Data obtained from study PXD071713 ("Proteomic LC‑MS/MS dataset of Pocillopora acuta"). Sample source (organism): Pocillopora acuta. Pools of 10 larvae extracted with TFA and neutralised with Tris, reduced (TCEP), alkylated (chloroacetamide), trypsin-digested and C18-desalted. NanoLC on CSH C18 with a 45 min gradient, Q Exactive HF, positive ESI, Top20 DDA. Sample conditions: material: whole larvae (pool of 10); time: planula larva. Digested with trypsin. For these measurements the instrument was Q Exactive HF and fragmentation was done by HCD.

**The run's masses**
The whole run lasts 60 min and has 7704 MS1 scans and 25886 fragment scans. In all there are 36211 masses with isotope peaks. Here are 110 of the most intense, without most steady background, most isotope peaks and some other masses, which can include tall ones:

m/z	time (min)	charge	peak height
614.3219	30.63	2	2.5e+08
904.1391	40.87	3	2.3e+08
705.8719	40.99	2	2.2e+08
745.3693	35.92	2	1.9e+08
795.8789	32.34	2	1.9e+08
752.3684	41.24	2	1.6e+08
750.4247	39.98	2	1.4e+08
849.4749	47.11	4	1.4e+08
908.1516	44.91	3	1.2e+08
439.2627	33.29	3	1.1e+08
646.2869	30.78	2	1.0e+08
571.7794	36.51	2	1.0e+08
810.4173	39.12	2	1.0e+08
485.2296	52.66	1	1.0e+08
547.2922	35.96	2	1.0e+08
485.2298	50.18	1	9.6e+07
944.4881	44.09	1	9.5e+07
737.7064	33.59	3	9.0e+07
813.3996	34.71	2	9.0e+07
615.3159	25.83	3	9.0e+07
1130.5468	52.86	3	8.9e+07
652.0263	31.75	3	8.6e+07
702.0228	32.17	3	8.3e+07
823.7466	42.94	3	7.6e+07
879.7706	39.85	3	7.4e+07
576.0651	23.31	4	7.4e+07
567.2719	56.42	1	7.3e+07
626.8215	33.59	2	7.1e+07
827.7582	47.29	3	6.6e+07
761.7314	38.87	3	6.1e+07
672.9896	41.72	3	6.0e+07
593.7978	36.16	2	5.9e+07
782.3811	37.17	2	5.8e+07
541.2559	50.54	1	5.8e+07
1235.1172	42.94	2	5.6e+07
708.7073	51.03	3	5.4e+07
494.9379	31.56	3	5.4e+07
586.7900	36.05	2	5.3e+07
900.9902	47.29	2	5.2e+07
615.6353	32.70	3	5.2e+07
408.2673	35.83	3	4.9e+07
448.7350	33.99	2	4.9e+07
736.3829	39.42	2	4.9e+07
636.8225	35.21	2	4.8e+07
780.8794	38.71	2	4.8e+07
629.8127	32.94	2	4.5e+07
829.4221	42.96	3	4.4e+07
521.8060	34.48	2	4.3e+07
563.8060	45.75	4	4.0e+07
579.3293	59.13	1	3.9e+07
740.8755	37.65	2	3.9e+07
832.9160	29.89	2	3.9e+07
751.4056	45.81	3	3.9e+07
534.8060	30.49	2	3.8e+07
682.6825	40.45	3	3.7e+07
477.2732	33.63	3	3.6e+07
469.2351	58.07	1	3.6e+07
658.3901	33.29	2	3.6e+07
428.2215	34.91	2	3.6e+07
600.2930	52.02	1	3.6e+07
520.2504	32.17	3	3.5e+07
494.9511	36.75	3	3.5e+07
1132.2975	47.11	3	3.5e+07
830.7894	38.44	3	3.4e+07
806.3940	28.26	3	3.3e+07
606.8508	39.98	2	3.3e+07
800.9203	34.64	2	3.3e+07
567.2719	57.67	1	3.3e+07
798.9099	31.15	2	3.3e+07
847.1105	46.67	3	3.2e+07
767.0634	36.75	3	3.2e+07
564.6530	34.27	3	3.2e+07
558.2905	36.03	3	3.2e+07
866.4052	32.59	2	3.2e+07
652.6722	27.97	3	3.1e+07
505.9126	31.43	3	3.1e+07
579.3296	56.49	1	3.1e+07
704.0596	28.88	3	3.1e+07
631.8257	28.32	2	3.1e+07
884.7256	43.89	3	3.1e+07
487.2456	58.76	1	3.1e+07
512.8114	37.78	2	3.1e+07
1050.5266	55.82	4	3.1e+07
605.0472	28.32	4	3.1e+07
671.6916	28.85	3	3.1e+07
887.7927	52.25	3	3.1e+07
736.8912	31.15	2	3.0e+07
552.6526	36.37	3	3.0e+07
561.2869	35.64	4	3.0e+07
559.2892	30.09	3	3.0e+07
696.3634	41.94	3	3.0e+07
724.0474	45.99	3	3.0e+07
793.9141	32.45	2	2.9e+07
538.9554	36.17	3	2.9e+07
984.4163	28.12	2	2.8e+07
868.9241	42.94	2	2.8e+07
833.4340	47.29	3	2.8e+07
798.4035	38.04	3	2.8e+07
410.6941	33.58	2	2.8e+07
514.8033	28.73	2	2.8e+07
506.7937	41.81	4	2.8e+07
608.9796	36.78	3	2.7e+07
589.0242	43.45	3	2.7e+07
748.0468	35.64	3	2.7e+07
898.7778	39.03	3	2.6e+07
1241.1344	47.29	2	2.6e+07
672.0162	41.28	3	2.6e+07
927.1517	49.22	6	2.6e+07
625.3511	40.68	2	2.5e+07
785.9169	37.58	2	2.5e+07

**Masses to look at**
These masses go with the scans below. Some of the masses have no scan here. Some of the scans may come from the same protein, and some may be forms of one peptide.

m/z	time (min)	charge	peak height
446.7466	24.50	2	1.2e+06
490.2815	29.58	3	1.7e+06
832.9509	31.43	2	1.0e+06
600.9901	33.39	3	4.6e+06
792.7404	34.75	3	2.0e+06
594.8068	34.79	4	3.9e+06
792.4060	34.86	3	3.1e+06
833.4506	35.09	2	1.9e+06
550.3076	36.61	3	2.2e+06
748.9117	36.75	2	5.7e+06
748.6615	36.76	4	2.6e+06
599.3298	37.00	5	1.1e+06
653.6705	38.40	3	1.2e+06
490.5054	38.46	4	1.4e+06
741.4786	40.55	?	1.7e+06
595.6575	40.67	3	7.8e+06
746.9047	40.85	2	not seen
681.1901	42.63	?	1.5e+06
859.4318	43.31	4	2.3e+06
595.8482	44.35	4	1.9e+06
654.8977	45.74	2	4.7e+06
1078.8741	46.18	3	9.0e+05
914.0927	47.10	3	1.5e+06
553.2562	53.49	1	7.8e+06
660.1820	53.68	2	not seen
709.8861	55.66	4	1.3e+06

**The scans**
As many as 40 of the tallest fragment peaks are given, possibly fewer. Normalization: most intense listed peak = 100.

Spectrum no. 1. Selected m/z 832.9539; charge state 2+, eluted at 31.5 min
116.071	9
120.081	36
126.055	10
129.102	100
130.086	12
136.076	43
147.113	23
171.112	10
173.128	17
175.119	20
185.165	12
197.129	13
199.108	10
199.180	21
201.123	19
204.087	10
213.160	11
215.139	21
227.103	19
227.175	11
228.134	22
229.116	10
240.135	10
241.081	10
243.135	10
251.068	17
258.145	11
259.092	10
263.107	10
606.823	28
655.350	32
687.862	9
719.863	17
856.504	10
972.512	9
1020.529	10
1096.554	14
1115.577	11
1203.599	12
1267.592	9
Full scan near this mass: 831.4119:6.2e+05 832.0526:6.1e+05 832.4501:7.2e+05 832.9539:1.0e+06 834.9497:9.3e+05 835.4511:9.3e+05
Suggested sequence: GGIVAAVCHGPAGIVNTK as its M+1 isotope (confidence 0.45)
From: DJ-1/PfpI domain-containing protein (PMEA_00004279, A0AAU9WCP5, Pocillopora meandrina), if the peptide is right
Annotation: 147.113 [y1] | 856.504 [y9] | 1096.554 [y11] | 228.134 [b3] | 129.102 [y1-H2O] | 130.086 [y1-NH3]

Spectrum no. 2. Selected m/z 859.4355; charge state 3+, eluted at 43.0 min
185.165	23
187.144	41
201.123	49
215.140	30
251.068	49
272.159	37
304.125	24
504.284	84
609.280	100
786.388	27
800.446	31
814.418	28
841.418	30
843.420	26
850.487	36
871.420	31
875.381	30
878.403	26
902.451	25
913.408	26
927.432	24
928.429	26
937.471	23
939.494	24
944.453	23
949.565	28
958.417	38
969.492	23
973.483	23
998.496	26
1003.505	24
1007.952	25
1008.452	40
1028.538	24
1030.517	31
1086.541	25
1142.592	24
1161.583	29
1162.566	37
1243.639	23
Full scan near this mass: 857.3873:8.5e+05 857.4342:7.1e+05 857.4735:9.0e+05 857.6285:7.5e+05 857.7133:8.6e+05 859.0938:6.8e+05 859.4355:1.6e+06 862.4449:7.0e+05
Suggested sequence: TGIMLLNM[Oxidation]GGPETTNEVHDFLLR as its M+2 isotope (confidence 0.85)
From: Ferrochelatase, mitochondrial (pdam_00011233, A0A3M6U6P9, Pocillopora damicornis)
Annotation: 800.446 [y6] | 1028.538 [y8] | 1142.592 [y9] | 1243.639 [y10] | 814.418 [y14^2] | 1086.541 [y19^2] | 272.159 [b3]

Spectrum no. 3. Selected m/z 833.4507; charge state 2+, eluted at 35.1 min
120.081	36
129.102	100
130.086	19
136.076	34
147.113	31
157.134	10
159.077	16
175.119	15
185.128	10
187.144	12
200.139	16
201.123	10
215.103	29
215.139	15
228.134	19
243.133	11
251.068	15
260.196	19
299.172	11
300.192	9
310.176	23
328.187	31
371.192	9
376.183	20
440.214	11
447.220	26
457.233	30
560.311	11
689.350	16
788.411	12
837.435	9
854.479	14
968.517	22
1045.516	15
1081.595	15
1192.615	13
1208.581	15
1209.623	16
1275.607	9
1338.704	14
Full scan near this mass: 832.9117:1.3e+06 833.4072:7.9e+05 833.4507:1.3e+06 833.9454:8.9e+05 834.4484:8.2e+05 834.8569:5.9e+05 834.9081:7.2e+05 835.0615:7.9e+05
Suggested sequence: [Acetyl]-ATLEQLNHQESLLK (confidence 0.90)
From: Calponin-homology (CH) domain-containing protein (pdam_00019511, A0A3M6TSF4, Pocillopora damicornis)
Annotation: 147.113 [y1] | 260.196 [y2] | 854.479 [y7] | 968.517 [y8] | 1081.595 [y9] | 1338.704 [y11] | 215.103 [b2] | 328.187 [b3] | 457.233 [b4] | 129.102 [y1-H2O] | 130.086 [y1-NH3] | 310.176 [b3-H2O] | 1275.607 [b11-H2O] | 300.192 [a3] | 371.192 [LEQ internal]

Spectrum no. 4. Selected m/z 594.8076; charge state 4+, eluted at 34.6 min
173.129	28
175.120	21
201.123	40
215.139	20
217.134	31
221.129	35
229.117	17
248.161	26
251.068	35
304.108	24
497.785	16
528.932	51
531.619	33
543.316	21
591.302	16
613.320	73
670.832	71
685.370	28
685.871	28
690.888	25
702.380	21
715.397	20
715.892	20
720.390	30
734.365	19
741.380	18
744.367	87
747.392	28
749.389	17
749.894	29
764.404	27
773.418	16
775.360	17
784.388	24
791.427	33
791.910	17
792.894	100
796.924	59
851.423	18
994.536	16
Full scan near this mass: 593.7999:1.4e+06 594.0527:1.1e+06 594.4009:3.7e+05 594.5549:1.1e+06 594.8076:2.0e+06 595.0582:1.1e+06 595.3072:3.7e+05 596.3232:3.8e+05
Suggested sequence: TFKLETAPFDARFPYTNQTK as its M+1 isotope (confidence 0.90)
From: Cytochrome c oxidase subunit (pdam_00024168, A0A3M6TF57, Pocillopora damicornis)
Annotation: 248.161 [y2] | 591.302 [y5] | 851.423 [y7] | 613.320 [y10^2] | 670.832 [y11^2] | 744.367 [y12^2] | 792.894 [y13^2] | 528.932 [y13^3] | 720.390 [b6] | 791.427 [b7] | 784.388 [y13-NH3^2] | 702.380 [b6-H2O] | 773.418 [b7-H2O] | 221.129 [a2] | 734.365 [PFDARF internal]

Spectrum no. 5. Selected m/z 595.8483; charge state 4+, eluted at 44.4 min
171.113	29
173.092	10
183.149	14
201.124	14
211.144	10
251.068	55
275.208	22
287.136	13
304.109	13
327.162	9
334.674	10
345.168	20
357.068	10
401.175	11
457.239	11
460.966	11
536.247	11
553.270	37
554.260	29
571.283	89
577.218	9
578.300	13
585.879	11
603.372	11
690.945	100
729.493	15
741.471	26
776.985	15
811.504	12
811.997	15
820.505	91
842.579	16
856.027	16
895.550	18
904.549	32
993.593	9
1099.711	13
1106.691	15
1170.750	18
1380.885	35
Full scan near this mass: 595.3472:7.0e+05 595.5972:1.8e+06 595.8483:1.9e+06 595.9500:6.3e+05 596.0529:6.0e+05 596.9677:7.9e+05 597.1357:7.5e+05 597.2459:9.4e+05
Suggested sequence: VATGQNPASATPLAEKIVELLKK as its M+2 isotope (confidence 0.99)
From: DJ-1/PfpI domain-containing protein (PMEA_00004279, A0AAU9WCP5, Pocillopora meandrina)
Annotation: 275.208 [y2] | 729.493 [y6] | 842.579 [y7] | 1099.711 [y9] | 1170.750 [y10] | 585.879 [y10^2] | 1380.885 [y12] | 690.945 [y12^2] | 460.966 [y12^3] | 741.471 [y13^2] | 776.985 [y14^2] | 820.505 [y15^2] | 856.027 [y16^2] | 904.549 [y17^2] | 603.372 [y17^3] | 171.113 [b2] | 457.239 [b5] | 571.283 [b6] | 811.504 [y15-H2O^2] | 811.997 [y15-NH3^2] | 895.550 [y17-H2O^2] | 553.270 [b6-H2O] | 554.260 [b6-NH3] | 173.092 [AT internal] | 183.149 [PL-CO internal] | 211.144 [PL internal] | 287.136 [TGQ internal] | 401.175 [TGQN internal]

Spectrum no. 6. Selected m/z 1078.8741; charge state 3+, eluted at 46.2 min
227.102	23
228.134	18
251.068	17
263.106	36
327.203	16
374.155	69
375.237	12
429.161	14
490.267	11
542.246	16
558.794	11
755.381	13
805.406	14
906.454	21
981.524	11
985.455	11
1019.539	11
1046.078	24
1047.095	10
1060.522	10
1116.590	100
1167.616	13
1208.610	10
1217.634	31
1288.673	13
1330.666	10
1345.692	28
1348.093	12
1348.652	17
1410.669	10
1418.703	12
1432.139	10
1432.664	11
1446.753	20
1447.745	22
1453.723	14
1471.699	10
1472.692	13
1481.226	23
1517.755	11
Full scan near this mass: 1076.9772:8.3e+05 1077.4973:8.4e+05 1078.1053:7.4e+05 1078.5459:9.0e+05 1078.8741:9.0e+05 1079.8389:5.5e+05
Suggested sequence: GITPSEDSIGDALKSAATATGATPLTSLDDLSR as its M+3 isotope (confidence 0.90)
From: Large proline-rich protein BAG6 (PMEA_00010947, A0AAU9VM23, Pocillopora meandrina)
Annotation: 375.237 [y3] | 490.267 [y4] | 805.406 [y7] | 906.454 [y8] | 1019.539 [y9] | 1116.590 [y10] | 558.794 [y10^2] | 1217.634 [y11] | 1288.673 [y12] | 1345.692 [y13] | 1446.753 [y14] | 1517.755 [y15] | 1471.699 [b15] | 1453.723 [b15-H2O] | 429.161 [PSED internal] | 1447.745 [y14 iso1] | 1472.692 [b15 iso1]

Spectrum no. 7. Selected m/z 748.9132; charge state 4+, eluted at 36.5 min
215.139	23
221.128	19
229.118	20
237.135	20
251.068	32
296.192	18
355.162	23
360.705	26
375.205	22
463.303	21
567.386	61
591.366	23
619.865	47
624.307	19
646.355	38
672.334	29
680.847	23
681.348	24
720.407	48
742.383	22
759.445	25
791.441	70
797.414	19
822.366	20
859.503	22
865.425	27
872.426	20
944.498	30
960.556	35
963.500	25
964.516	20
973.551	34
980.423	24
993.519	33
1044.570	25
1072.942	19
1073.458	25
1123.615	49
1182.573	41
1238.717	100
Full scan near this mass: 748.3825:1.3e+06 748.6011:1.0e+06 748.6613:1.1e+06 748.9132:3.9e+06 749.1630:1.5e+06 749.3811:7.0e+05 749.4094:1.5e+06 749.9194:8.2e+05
Suggested sequence: HVLIQEALSLNEDYKPPADYKPPIIK as its M+1 isotope (confidence 0.90)
From: Branchpoint-bridging protein (pdam_00014127, A0A3M6UN50, Pocillopora damicornis)
Annotation: 567.386 [y5] | 1238.717 [y11] | 619.865 [y11^2] | 944.498 [y16^2] | 1044.570 [y18^2] | 237.135 [b2] | 463.303 [b4] | 591.366 [b5] | 720.407 [b6] | 360.705 [b6^2] | 791.441 [b7] | 973.551 [b9-H2O] | 672.334 [PPADYK internal]

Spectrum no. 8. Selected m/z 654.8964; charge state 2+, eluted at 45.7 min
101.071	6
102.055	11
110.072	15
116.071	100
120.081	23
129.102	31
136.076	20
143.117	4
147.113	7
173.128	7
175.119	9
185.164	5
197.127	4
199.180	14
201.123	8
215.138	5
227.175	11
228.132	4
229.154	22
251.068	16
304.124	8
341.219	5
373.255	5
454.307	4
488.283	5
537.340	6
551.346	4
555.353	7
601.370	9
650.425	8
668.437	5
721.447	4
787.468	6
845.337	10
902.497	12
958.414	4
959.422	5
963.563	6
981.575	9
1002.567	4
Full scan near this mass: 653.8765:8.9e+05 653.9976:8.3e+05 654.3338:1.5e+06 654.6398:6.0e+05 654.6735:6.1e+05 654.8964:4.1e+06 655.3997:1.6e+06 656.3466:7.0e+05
Suggested sequence: none found
A peptide near this m/z would explain some peaks: GHYTEGAELVDSVLDVVR (3+), giving 175.119 [y1] | 373.255 [y3] | 488.283 [y4] | 601.370 [y5] | 787.468 [y7] | 845.337 [b8] | 902.497 [y8]

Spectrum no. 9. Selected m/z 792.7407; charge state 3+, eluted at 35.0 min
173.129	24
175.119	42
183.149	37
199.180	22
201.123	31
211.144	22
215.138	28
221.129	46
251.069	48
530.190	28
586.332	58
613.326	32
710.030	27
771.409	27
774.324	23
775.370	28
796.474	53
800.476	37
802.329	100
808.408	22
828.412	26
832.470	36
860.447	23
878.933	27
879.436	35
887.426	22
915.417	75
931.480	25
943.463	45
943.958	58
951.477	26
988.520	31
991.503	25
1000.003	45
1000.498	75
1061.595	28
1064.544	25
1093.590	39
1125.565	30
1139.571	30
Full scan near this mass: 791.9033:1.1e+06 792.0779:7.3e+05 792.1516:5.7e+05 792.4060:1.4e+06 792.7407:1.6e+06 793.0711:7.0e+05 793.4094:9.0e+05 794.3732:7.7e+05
Suggested sequence: TFKLETAPFDARFPYTNQTK as its M+1 isotope (confidence 0.85)
From: Cytochrome c oxidase subunit (pdam_00024168, A0A3M6TF57, Pocillopora damicornis)
Annotation: 613.326 [y10^2] | 828.412 [y14^2] | 878.933 [y15^2] | 1000.003 [y17^2] | 943.463 [b16^2] | 1000.498 [b17^2] | 1064.544 [b18^2] | 991.503 [b17-H2O^2] | 221.129 [a2] | 879.436 [y15^2 iso1] | 943.958 [b16^2 iso1]

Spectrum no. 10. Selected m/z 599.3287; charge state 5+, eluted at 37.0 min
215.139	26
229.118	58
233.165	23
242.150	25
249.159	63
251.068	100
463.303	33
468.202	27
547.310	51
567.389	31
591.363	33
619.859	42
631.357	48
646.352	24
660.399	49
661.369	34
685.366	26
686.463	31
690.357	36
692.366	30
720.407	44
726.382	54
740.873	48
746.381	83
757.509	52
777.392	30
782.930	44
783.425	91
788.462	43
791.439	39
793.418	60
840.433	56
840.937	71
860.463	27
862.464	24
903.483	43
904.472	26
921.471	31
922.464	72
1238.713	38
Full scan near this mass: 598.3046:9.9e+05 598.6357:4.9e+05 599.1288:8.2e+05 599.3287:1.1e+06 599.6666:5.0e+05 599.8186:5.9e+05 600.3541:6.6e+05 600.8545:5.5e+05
Suggested sequence: HVLIQEALSLNEDYKPPADYKPPIIK as its M+1 isotope (confidence 0.45) / HVLIQEALSLN[Deamidated]EDYKPPADYKPPIIK (confidence 0.10)
The 1 Da shift has two readings: isotope or deamidation.
From: Branchpoint-bridging protein (pdam_00014127, A0A3M6UN50, Pocillopora damicornis), if the peptide is right
Annotation (first sequence): 567.389 [y5] | 1238.713 [y11] | 619.859 [y11^2] | 463.303 [b4] | 591.363 [b5] | 720.407 [b6] | 791.439 [b7]

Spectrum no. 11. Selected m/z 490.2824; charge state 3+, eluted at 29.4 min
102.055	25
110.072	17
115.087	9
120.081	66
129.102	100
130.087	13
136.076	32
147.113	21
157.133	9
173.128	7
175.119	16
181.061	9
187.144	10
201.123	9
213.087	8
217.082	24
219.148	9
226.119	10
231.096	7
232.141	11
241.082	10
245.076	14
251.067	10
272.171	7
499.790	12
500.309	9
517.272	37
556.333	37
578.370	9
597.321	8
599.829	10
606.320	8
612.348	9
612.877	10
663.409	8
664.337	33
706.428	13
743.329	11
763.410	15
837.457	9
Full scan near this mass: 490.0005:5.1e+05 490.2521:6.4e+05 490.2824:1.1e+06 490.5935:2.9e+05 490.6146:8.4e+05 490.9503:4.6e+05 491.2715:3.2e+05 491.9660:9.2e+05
Suggested sequence: AAKPPIQVFGVEGR (confidence 0.99)
From: ATP synthase peripheral stalk subunit OSCP, mitochondrial (pdam_00007321, A0A3M6V1H2, Pocillopora damicornis)
Annotation: 175.119 [y1] | 232.141 [y2] | 517.272 [y5] | 664.337 [y6] | 763.410 [y7] | 599.829 [y11^2] | 578.370 [b6] | 706.428 [b7] | 115.087 [a2] | 102.055 [imm. E] | 120.081 [imm. F]

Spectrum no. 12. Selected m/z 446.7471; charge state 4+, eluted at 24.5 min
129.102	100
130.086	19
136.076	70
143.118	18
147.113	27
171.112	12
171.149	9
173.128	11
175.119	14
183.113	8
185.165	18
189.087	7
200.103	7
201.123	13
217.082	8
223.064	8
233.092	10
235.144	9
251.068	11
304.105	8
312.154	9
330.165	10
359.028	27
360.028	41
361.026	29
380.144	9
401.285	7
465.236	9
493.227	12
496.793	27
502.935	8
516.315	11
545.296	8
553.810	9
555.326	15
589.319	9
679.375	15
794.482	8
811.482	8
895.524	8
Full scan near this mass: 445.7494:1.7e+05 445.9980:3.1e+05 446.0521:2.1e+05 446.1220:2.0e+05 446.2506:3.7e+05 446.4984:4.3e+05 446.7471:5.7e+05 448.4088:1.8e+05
Suggested sequence: LSEYLANPTLDKYKK as its M+1 isotope (confidence 0.99)
From: ATP synthase peripheral stalk subunit OSCP, mitochondrial (pdam_00007321, A0A3M6V1H2, Pocillopora damicornis)
Annotation: 147.113 [y1] | 794.482 [y6] | 895.524 [y7] | 496.793 [y8^2] | 553.810 [y9^2] | 201.123 [b2] | 330.165 [b3] | 493.227 [b4] | 129.102 [y1-H2O] | 130.086 [y1-NH3] | 545.296 [y9-NH3^2] | 183.113 [b2-H2O] | 312.154 [b3-H2O] | 173.128 [a2] | 465.236 [a4] | 380.144 [SEY internal] | 136.076 [imm. Y]

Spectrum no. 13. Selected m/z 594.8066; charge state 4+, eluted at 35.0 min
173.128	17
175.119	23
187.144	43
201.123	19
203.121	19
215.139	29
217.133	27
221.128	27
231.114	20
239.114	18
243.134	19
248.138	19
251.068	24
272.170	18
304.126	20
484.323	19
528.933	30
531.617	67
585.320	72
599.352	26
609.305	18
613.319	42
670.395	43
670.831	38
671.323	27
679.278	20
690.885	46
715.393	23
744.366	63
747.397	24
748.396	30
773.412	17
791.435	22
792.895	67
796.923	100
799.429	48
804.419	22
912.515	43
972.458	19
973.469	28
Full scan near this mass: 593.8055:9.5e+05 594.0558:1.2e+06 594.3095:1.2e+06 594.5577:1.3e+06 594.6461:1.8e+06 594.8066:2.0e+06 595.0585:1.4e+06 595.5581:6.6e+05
Suggested sequence: TFKLETAPFDARFPYTNQTK as its M+1 isotope (confidence 0.60)
From: Cytochrome c oxidase subunit (pdam_00024168, A0A3M6TF57, Pocillopora damicornis), if the peptide is right
Annotation: 613.319 [y10^2] | 670.831 [y11^2] | 744.366 [y12^2] | 792.895 [y13^2] | 528.933 [y13^3] | 791.435 [b7] | 231.114 [b2-H2O] | 773.412 [b7-H2O] | 221.128 [a2]

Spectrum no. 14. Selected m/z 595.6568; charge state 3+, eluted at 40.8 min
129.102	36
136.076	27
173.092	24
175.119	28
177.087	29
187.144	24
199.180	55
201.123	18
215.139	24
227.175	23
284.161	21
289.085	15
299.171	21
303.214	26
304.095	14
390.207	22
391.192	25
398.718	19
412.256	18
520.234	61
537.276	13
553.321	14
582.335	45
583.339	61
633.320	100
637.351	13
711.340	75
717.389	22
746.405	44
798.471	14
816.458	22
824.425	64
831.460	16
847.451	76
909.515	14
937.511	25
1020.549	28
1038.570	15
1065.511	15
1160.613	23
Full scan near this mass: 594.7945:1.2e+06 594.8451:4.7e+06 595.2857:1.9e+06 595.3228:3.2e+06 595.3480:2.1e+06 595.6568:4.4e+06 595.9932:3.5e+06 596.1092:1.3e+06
Suggested sequence: IDPSVIGGMVVEIGDKR (confidence 0.90)
From: ATP synthase peripheral stalk subunit OSCP, mitochondrial (pdam_00007321, A0A3M6V1H2, Pocillopora damicornis)
Annotation: 175.119 [y1] | 303.214 [y2] | 717.389 [y6] | 816.458 [y7] | 1160.613 [y11] | 637.351 [y12^2] | 201.123 [a2]
Likely co-fragmented peptide: GPVREGDILTLLESER (3+), giving 391.192 [y3] | 520.234 [y4] | 633.320 [y5] | 711.340 [b7] | 746.405 [y6] | 824.425 [b8] | 847.451 [y7] | 937.511 [b9]

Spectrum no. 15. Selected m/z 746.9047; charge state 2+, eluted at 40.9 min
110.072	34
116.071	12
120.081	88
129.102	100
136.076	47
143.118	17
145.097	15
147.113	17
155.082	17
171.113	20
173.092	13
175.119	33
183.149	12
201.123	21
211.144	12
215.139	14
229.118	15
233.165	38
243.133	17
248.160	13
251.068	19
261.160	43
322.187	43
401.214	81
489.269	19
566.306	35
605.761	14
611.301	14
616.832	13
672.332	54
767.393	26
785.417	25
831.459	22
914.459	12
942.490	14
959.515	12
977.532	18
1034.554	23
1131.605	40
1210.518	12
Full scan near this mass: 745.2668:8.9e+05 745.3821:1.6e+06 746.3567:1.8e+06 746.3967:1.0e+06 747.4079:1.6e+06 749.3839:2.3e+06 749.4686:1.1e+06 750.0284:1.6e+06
Suggested sequence: LFTPGPLGVSFETK (confidence 0.99)
From: Alanine--glyoxylate aminotransferase (pdam_00013805, A0A3M6T7K1, Pocillopora damicornis)
Annotation: 147.113 [y1] | 248.160 [y2] | 611.301 [y5] | 767.393 [y7] | 977.532 [y9] | 489.269 [y9^2] | 1034.554 [y10] | 1131.605 [y11] | 566.306 [y11^2] | 616.832 [y12^2] | 261.160 [b2] | 129.102 [y1-H2O] | 959.515 [y9-H2O] | 233.165 [a2] | 120.081 [imm. F]

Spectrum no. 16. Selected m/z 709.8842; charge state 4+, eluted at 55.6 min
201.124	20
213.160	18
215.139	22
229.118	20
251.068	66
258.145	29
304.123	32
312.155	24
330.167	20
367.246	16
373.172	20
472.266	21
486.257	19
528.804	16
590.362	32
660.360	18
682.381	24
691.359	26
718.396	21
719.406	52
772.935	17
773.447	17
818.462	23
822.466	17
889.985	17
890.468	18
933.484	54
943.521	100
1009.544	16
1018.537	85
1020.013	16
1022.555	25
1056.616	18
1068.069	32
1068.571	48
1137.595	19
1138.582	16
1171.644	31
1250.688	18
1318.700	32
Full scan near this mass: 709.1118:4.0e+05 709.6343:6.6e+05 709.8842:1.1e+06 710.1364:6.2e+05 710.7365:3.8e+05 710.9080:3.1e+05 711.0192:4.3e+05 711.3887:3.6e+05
Suggested sequence: VGTLDTLVGLSDDLGKLDGFVESVTRK as its M+2 isotope (confidence 0.99)
From: V-type proton ATPase subunit C (PMEA_00007338, A0AAU9WM74, Pocillopora meandrina)
Annotation: 590.362 [y5] | 719.406 [y6] | 818.462 [y7] | 1022.555 [y9] | 1137.595 [y10] | 1250.688 [y11] | 718.396 [y13^2] | 889.985 [y16^2] | 933.484 [y17^2] | 660.360 [y18^3] | 1018.537 [y19^2] | 1068.069 [y20^2] | 258.145 [b3] | 486.257 [b5] | 1009.544 [y19-H2O^2] | 682.381 [b7-H2O] | 201.124 [LS internal] | 213.160 [LV internal] | 215.139 [TL internal] | 229.118 [LD internal] | 312.155 [TLD-H2O internal] | 330.167 [TLD internal] | 373.172 [GLSD internal] | 1068.571 [y20^2 iso1]

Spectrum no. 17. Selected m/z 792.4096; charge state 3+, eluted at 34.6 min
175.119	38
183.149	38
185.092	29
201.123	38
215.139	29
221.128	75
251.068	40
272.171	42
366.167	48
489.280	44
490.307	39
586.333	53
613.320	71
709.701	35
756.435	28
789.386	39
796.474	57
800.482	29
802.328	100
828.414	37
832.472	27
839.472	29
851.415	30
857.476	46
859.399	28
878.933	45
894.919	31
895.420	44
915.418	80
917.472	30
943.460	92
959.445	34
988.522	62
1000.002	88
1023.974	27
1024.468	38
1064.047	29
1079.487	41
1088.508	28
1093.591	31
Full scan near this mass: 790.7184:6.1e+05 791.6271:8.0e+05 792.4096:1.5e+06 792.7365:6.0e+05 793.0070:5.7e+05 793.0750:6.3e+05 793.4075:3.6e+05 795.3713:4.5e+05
Suggested sequence: TFKLETAPFDARFPYTNQTK (confidence 0.90)
From: Cytochrome c oxidase subunit (pdam_00024168, A0A3M6TF57, Pocillopora damicornis)
Annotation: 851.415 [y7] | 613.320 [y10^2] | 828.414 [y14^2] | 878.933 [y15^2] | 1000.002 [y17^2] | 1064.047 [y18^2] | 709.701 [y18^3] | 490.307 [b4] | 943.460 [b16^2] | 221.128 [a2]

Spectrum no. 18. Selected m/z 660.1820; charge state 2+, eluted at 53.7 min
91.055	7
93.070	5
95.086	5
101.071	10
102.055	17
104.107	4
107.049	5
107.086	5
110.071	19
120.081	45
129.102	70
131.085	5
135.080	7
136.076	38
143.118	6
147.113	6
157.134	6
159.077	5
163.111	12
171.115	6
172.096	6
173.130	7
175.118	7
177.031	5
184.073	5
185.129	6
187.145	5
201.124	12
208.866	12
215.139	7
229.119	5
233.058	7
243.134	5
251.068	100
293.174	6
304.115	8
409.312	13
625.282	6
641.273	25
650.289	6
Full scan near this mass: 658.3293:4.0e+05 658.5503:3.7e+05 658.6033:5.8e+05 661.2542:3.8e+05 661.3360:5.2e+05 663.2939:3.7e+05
Suggested sequence: no reliable match

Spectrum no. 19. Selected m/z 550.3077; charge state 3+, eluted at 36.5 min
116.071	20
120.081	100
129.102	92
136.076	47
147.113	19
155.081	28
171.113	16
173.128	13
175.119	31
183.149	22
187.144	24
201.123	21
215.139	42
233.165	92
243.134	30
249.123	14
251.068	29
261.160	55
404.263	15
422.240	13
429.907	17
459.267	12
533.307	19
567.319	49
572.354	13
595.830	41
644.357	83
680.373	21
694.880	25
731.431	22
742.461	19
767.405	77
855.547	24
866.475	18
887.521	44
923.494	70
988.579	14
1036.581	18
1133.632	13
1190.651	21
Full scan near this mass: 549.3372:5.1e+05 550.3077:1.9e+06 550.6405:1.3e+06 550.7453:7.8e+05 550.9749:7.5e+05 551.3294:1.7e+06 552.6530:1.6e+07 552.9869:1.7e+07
Against scan 15, this peptide measures about 156.11 Da heavier. Recurring here: scan 15's b2. Shifted by that mass, divided by the ion's charge: scan 15's y2 to 404.263 (y3 here), y5 to 767.405 (y6 here), y7 to 923.494 (y8 here), y9 to 1133.632 (y10 here), y9^2 to 567.319 (y10^2 here).
Suggested sequence: LFTPGPLGVSFETKR (confidence 0.99)
From: Alanine--glyoxylate aminotransferase (pdam_00013805, A0A3M6T7K1, Pocillopora damicornis)
Annotation: 175.119 [y1] | 404.263 [y3] | 533.307 [y4] | 680.373 [y5] | 767.405 [y6] | 866.475 [y7] | 923.494 [y8] | 1036.581 [y9] | 1133.632 [y10] | 567.319 [y10^2] | 1190.651 [y11] | 595.830 [y11^2] | 644.357 [y12^2] | 429.907 [y12^3] | 694.880 [y13^2] | 261.160 [b2] | 233.165 [a2] | 155.081 [PG internal] | 171.113 [LG internal] | 249.123 [FT internal] | 422.240 [PGPLG internal] | 120.081 [imm. F]

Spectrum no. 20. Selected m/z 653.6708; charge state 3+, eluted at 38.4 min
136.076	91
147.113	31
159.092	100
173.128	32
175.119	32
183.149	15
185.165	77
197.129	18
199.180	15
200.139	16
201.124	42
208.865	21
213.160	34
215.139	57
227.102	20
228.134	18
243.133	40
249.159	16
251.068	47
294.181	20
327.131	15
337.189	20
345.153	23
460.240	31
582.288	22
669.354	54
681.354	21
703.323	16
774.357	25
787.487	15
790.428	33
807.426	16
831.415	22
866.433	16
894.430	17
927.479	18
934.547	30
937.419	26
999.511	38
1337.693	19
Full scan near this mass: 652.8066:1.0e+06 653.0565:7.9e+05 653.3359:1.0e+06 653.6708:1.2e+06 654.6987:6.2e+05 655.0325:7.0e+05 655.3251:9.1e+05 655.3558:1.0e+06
Suggested sequence: TGWYLPELAHPYHVFK as its M+1 isotope (confidence 0.90)
From: DJ-1/PfpI domain-containing protein (PMEA_00004279, A0AAU9WCP5, Pocillopora meandrina)
Annotation: 147.113 [y1] | 294.181 [y2] | 197.129 [y3^2] | 790.428 [y6] | 927.479 [y7] | 1337.693 [y11] | 669.354 [y11^2] | 807.426 [y13^2] | 345.153 [b3] | 136.076 [imm. Y] | 159.092 [imm. W]

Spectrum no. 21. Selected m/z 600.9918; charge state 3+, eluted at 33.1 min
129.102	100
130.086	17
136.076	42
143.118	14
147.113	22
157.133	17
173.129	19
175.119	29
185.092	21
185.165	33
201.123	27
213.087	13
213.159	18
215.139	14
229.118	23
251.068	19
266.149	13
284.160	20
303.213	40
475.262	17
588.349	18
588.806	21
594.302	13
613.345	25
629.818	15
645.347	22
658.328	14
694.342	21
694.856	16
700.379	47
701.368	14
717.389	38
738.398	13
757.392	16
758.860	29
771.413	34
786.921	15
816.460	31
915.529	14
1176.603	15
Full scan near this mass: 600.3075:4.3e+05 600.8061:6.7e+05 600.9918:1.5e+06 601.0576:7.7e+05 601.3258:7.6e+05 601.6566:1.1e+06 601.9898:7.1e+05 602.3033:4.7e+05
Relative to scan 14, the neutral mass is about 16.01 Da heavier. Shared peaks include scan 14's y1, y2, y6 and y7. Shifted by that mass, divided by the ion's charge: that scan's y11 to 1176.603, y12^2 to 645.347.
Suggested sequence: IDPSVIGGM[Oxidation]VVEIGDKR (confidence 0.99)
From: ATP synthase peripheral stalk subunit OSCP, mitochondrial (pdam_00007321, A0A3M6V1H2, Pocillopora damicornis)
Annotation: 175.119 [y1] | 303.213 [y2] | 475.262 [y4] | 588.349 [y5] | 717.389 [y6] | 816.460 [y7] | 915.529 [y8] | 1176.603 [y11] | 588.806 [y11^2] | 645.347 [y12^2] | 738.398 [y14^2] | 786.921 [y15^2] | 229.118 [b2] | 613.345 [y12-CH4SO^2] | 201.123 [a2] | 266.149 [PSV-H2O internal] | 284.160 [PSV internal]

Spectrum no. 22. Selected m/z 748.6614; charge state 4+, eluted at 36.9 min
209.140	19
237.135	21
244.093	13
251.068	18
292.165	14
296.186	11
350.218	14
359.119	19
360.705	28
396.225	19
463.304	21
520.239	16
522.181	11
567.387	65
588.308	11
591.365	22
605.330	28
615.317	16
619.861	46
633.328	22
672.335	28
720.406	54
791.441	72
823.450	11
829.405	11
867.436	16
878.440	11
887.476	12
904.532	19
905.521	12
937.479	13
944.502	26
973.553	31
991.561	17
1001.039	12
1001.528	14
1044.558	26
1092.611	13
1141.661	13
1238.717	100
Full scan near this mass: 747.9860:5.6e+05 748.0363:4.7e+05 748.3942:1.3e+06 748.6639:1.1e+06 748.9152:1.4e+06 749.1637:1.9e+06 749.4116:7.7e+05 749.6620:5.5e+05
Suggested sequence: HVLIQEALSLNEDYKPPADYKPPIIK (confidence 0.99)
From: Branchpoint-bridging protein (pdam_00014127, A0A3M6UN50, Pocillopora damicornis)
Annotation: 567.387 [y5] | 1141.661 [y10] | 1238.717 [y11] | 619.861 [y11^2] | 887.476 [y15^2] | 944.502 [y16^2] | 1001.039 [y17^2] | 1044.558 [y18^2] | 237.135 [b2] | 350.218 [b3] | 463.304 [b4] | 591.365 [b5] | 296.186 [b5^2] | 720.406 [b6] | 360.705 [b6^2] | 791.441 [b7] | 396.225 [b7^2] | 904.532 [b8] | 991.561 [b9] | 1001.528 [b18-NH3^2] | 209.140 [a2] | 244.093 [NE internal] | 292.165 [YK internal] | 359.119 [NED internal] | 522.181 [NEDY internal] | 672.335 [PPADYK internal]

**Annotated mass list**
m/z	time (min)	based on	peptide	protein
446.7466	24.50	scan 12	LSEYLANPTLDKYKK as its M+1 isotope	ATP synthase peripheral stalk subunit OSCP, mitochondrial (A0A3M6V1H2)
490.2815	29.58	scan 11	AAKPPIQVFGVEGR	ATP synthase peripheral stalk subunit OSCP, mitochondrial (A0A3M6V1H2)
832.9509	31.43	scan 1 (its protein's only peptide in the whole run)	GGIVAAVCHGPAGIVNTK as its M+1 isotope (only a guess)	DJ-1/PfpI domain-containing protein (A0AAU9WCP5), if the peptide is right (rests on one peptide)
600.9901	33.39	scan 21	IDPSVIGGM[Oxidation]VVEIGDKR	ATP synthase peripheral stalk subunit OSCP, mitochondrial (A0A3M6V1H2)
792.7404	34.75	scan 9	TFKLETAPFDARFPYTNQTK as its M+1 isotope	Cytochrome c oxidase subunit (A0A3M6TF57)
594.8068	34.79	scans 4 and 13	TFKLETAPFDARFPYTNQTK as its M+1 isotope	Cytochrome c oxidase subunit (A0A3M6TF57)
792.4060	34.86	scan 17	TFKLETAPFDARFPYTNQTK	Cytochrome c oxidase subunit (A0A3M6TF57)
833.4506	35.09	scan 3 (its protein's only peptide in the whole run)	[Acetyl]-ATLEQLNHQESLLK	Calponin-homology (CH) domain-containing protein (A0A3M6TSF4) (rests on one peptide)
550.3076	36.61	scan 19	LFTPGPLGVSFETKR	Alanine--glyoxylate aminotransferase (A0A3M6T7K1)
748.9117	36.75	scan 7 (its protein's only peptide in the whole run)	HVLIQEALSLNEDYKPPADYKPPIIK as its M+1 isotope	Branchpoint-bridging protein (A0A3M6UN50) (rests on one peptide)
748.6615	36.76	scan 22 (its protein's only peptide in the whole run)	HVLIQEALSLNEDYKPPADYKPPIIK	Branchpoint-bridging protein (A0A3M6UN50) (rests on one peptide)
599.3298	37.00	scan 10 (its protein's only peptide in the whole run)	HVLIQEALSLNEDYKPPADYKPPIIK as its M+1 isotope (only a guess)	Branchpoint-bridging protein (A0A3M6UN50), if the peptide is right (rests on one peptide)
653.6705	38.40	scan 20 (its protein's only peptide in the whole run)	TGWYLPELAHPYHVFK as its M+1 isotope	DJ-1/PfpI domain-containing protein (A0AAU9WCP5) (rests on one peptide)
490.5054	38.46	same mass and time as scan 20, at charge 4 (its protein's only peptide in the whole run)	TGWYLPELAHPYHVFK as its M+1 isotope	DJ-1/PfpI domain-containing protein (A0AAU9WCP5) (rests on one peptide)
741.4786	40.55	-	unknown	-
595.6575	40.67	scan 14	IDPSVIGGMVVEIGDKR	ATP synthase peripheral stalk subunit OSCP, mitochondrial (A0A3M6V1H2)
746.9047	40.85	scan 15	LFTPGPLGVSFETK	Alanine--glyoxylate aminotransferase (A0A3M6T7K1)
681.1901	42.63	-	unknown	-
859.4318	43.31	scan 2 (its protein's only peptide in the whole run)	TGIMLLNM[Oxidation]GGPETTNEVHDFLLR as its M+2 isotope	Ferrochelatase, mitochondrial (A0A3M6U6P9) (rests on one peptide)
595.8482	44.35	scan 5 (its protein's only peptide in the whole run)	VATGQNPASATPLAEKIVELLKK as its M+2 isotope	DJ-1/PfpI domain-containing protein (A0AAU9WCP5) (rests on one peptide)
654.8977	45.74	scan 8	unknown	-
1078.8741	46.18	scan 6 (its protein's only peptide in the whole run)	GITPSEDSIGDALKSAATATGATPLTSLDDLSR as its M+3 isotope	Large proline-rich protein BAG6 (A0AAU9VM23) (rests on one peptide)
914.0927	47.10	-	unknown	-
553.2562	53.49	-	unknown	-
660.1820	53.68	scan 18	unknown	-
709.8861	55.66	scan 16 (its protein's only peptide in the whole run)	VGTLDTLVGLSDDLGKLDGFVESVTRK as its M+2 isotope	V-type proton ATPase subunit C (A0AAU9WM74) (rests on one peptide)

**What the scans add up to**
- Scans 5 and 20: 2 peptides of DJ-1/PfpI domain-containing protein (PMEA_00004279, A0AAU9WCP5, Pocillopora meandrina). These scans cover residues 51-66 and 236-258 of its 258 residues. Scan 1 may belong here too.
- Scans 11, 12, 14 and 21: 3 peptides of ATP synthase peripheral stalk subunit OSCP, mitochondrial (pdam_00007321, A0A3M6V1H2, Pocillopora damicornis). These scans cover residues 32-45, 80-94 and 183-199 of its 219 residues.
- Scans 15 and 19: 2 peptides of Alanine--glyoxylate aminotransferase (pdam_00013805, A0A3M6T7K1, Pocillopora damicornis). These scans cover residues 51-65 of its 419 residues.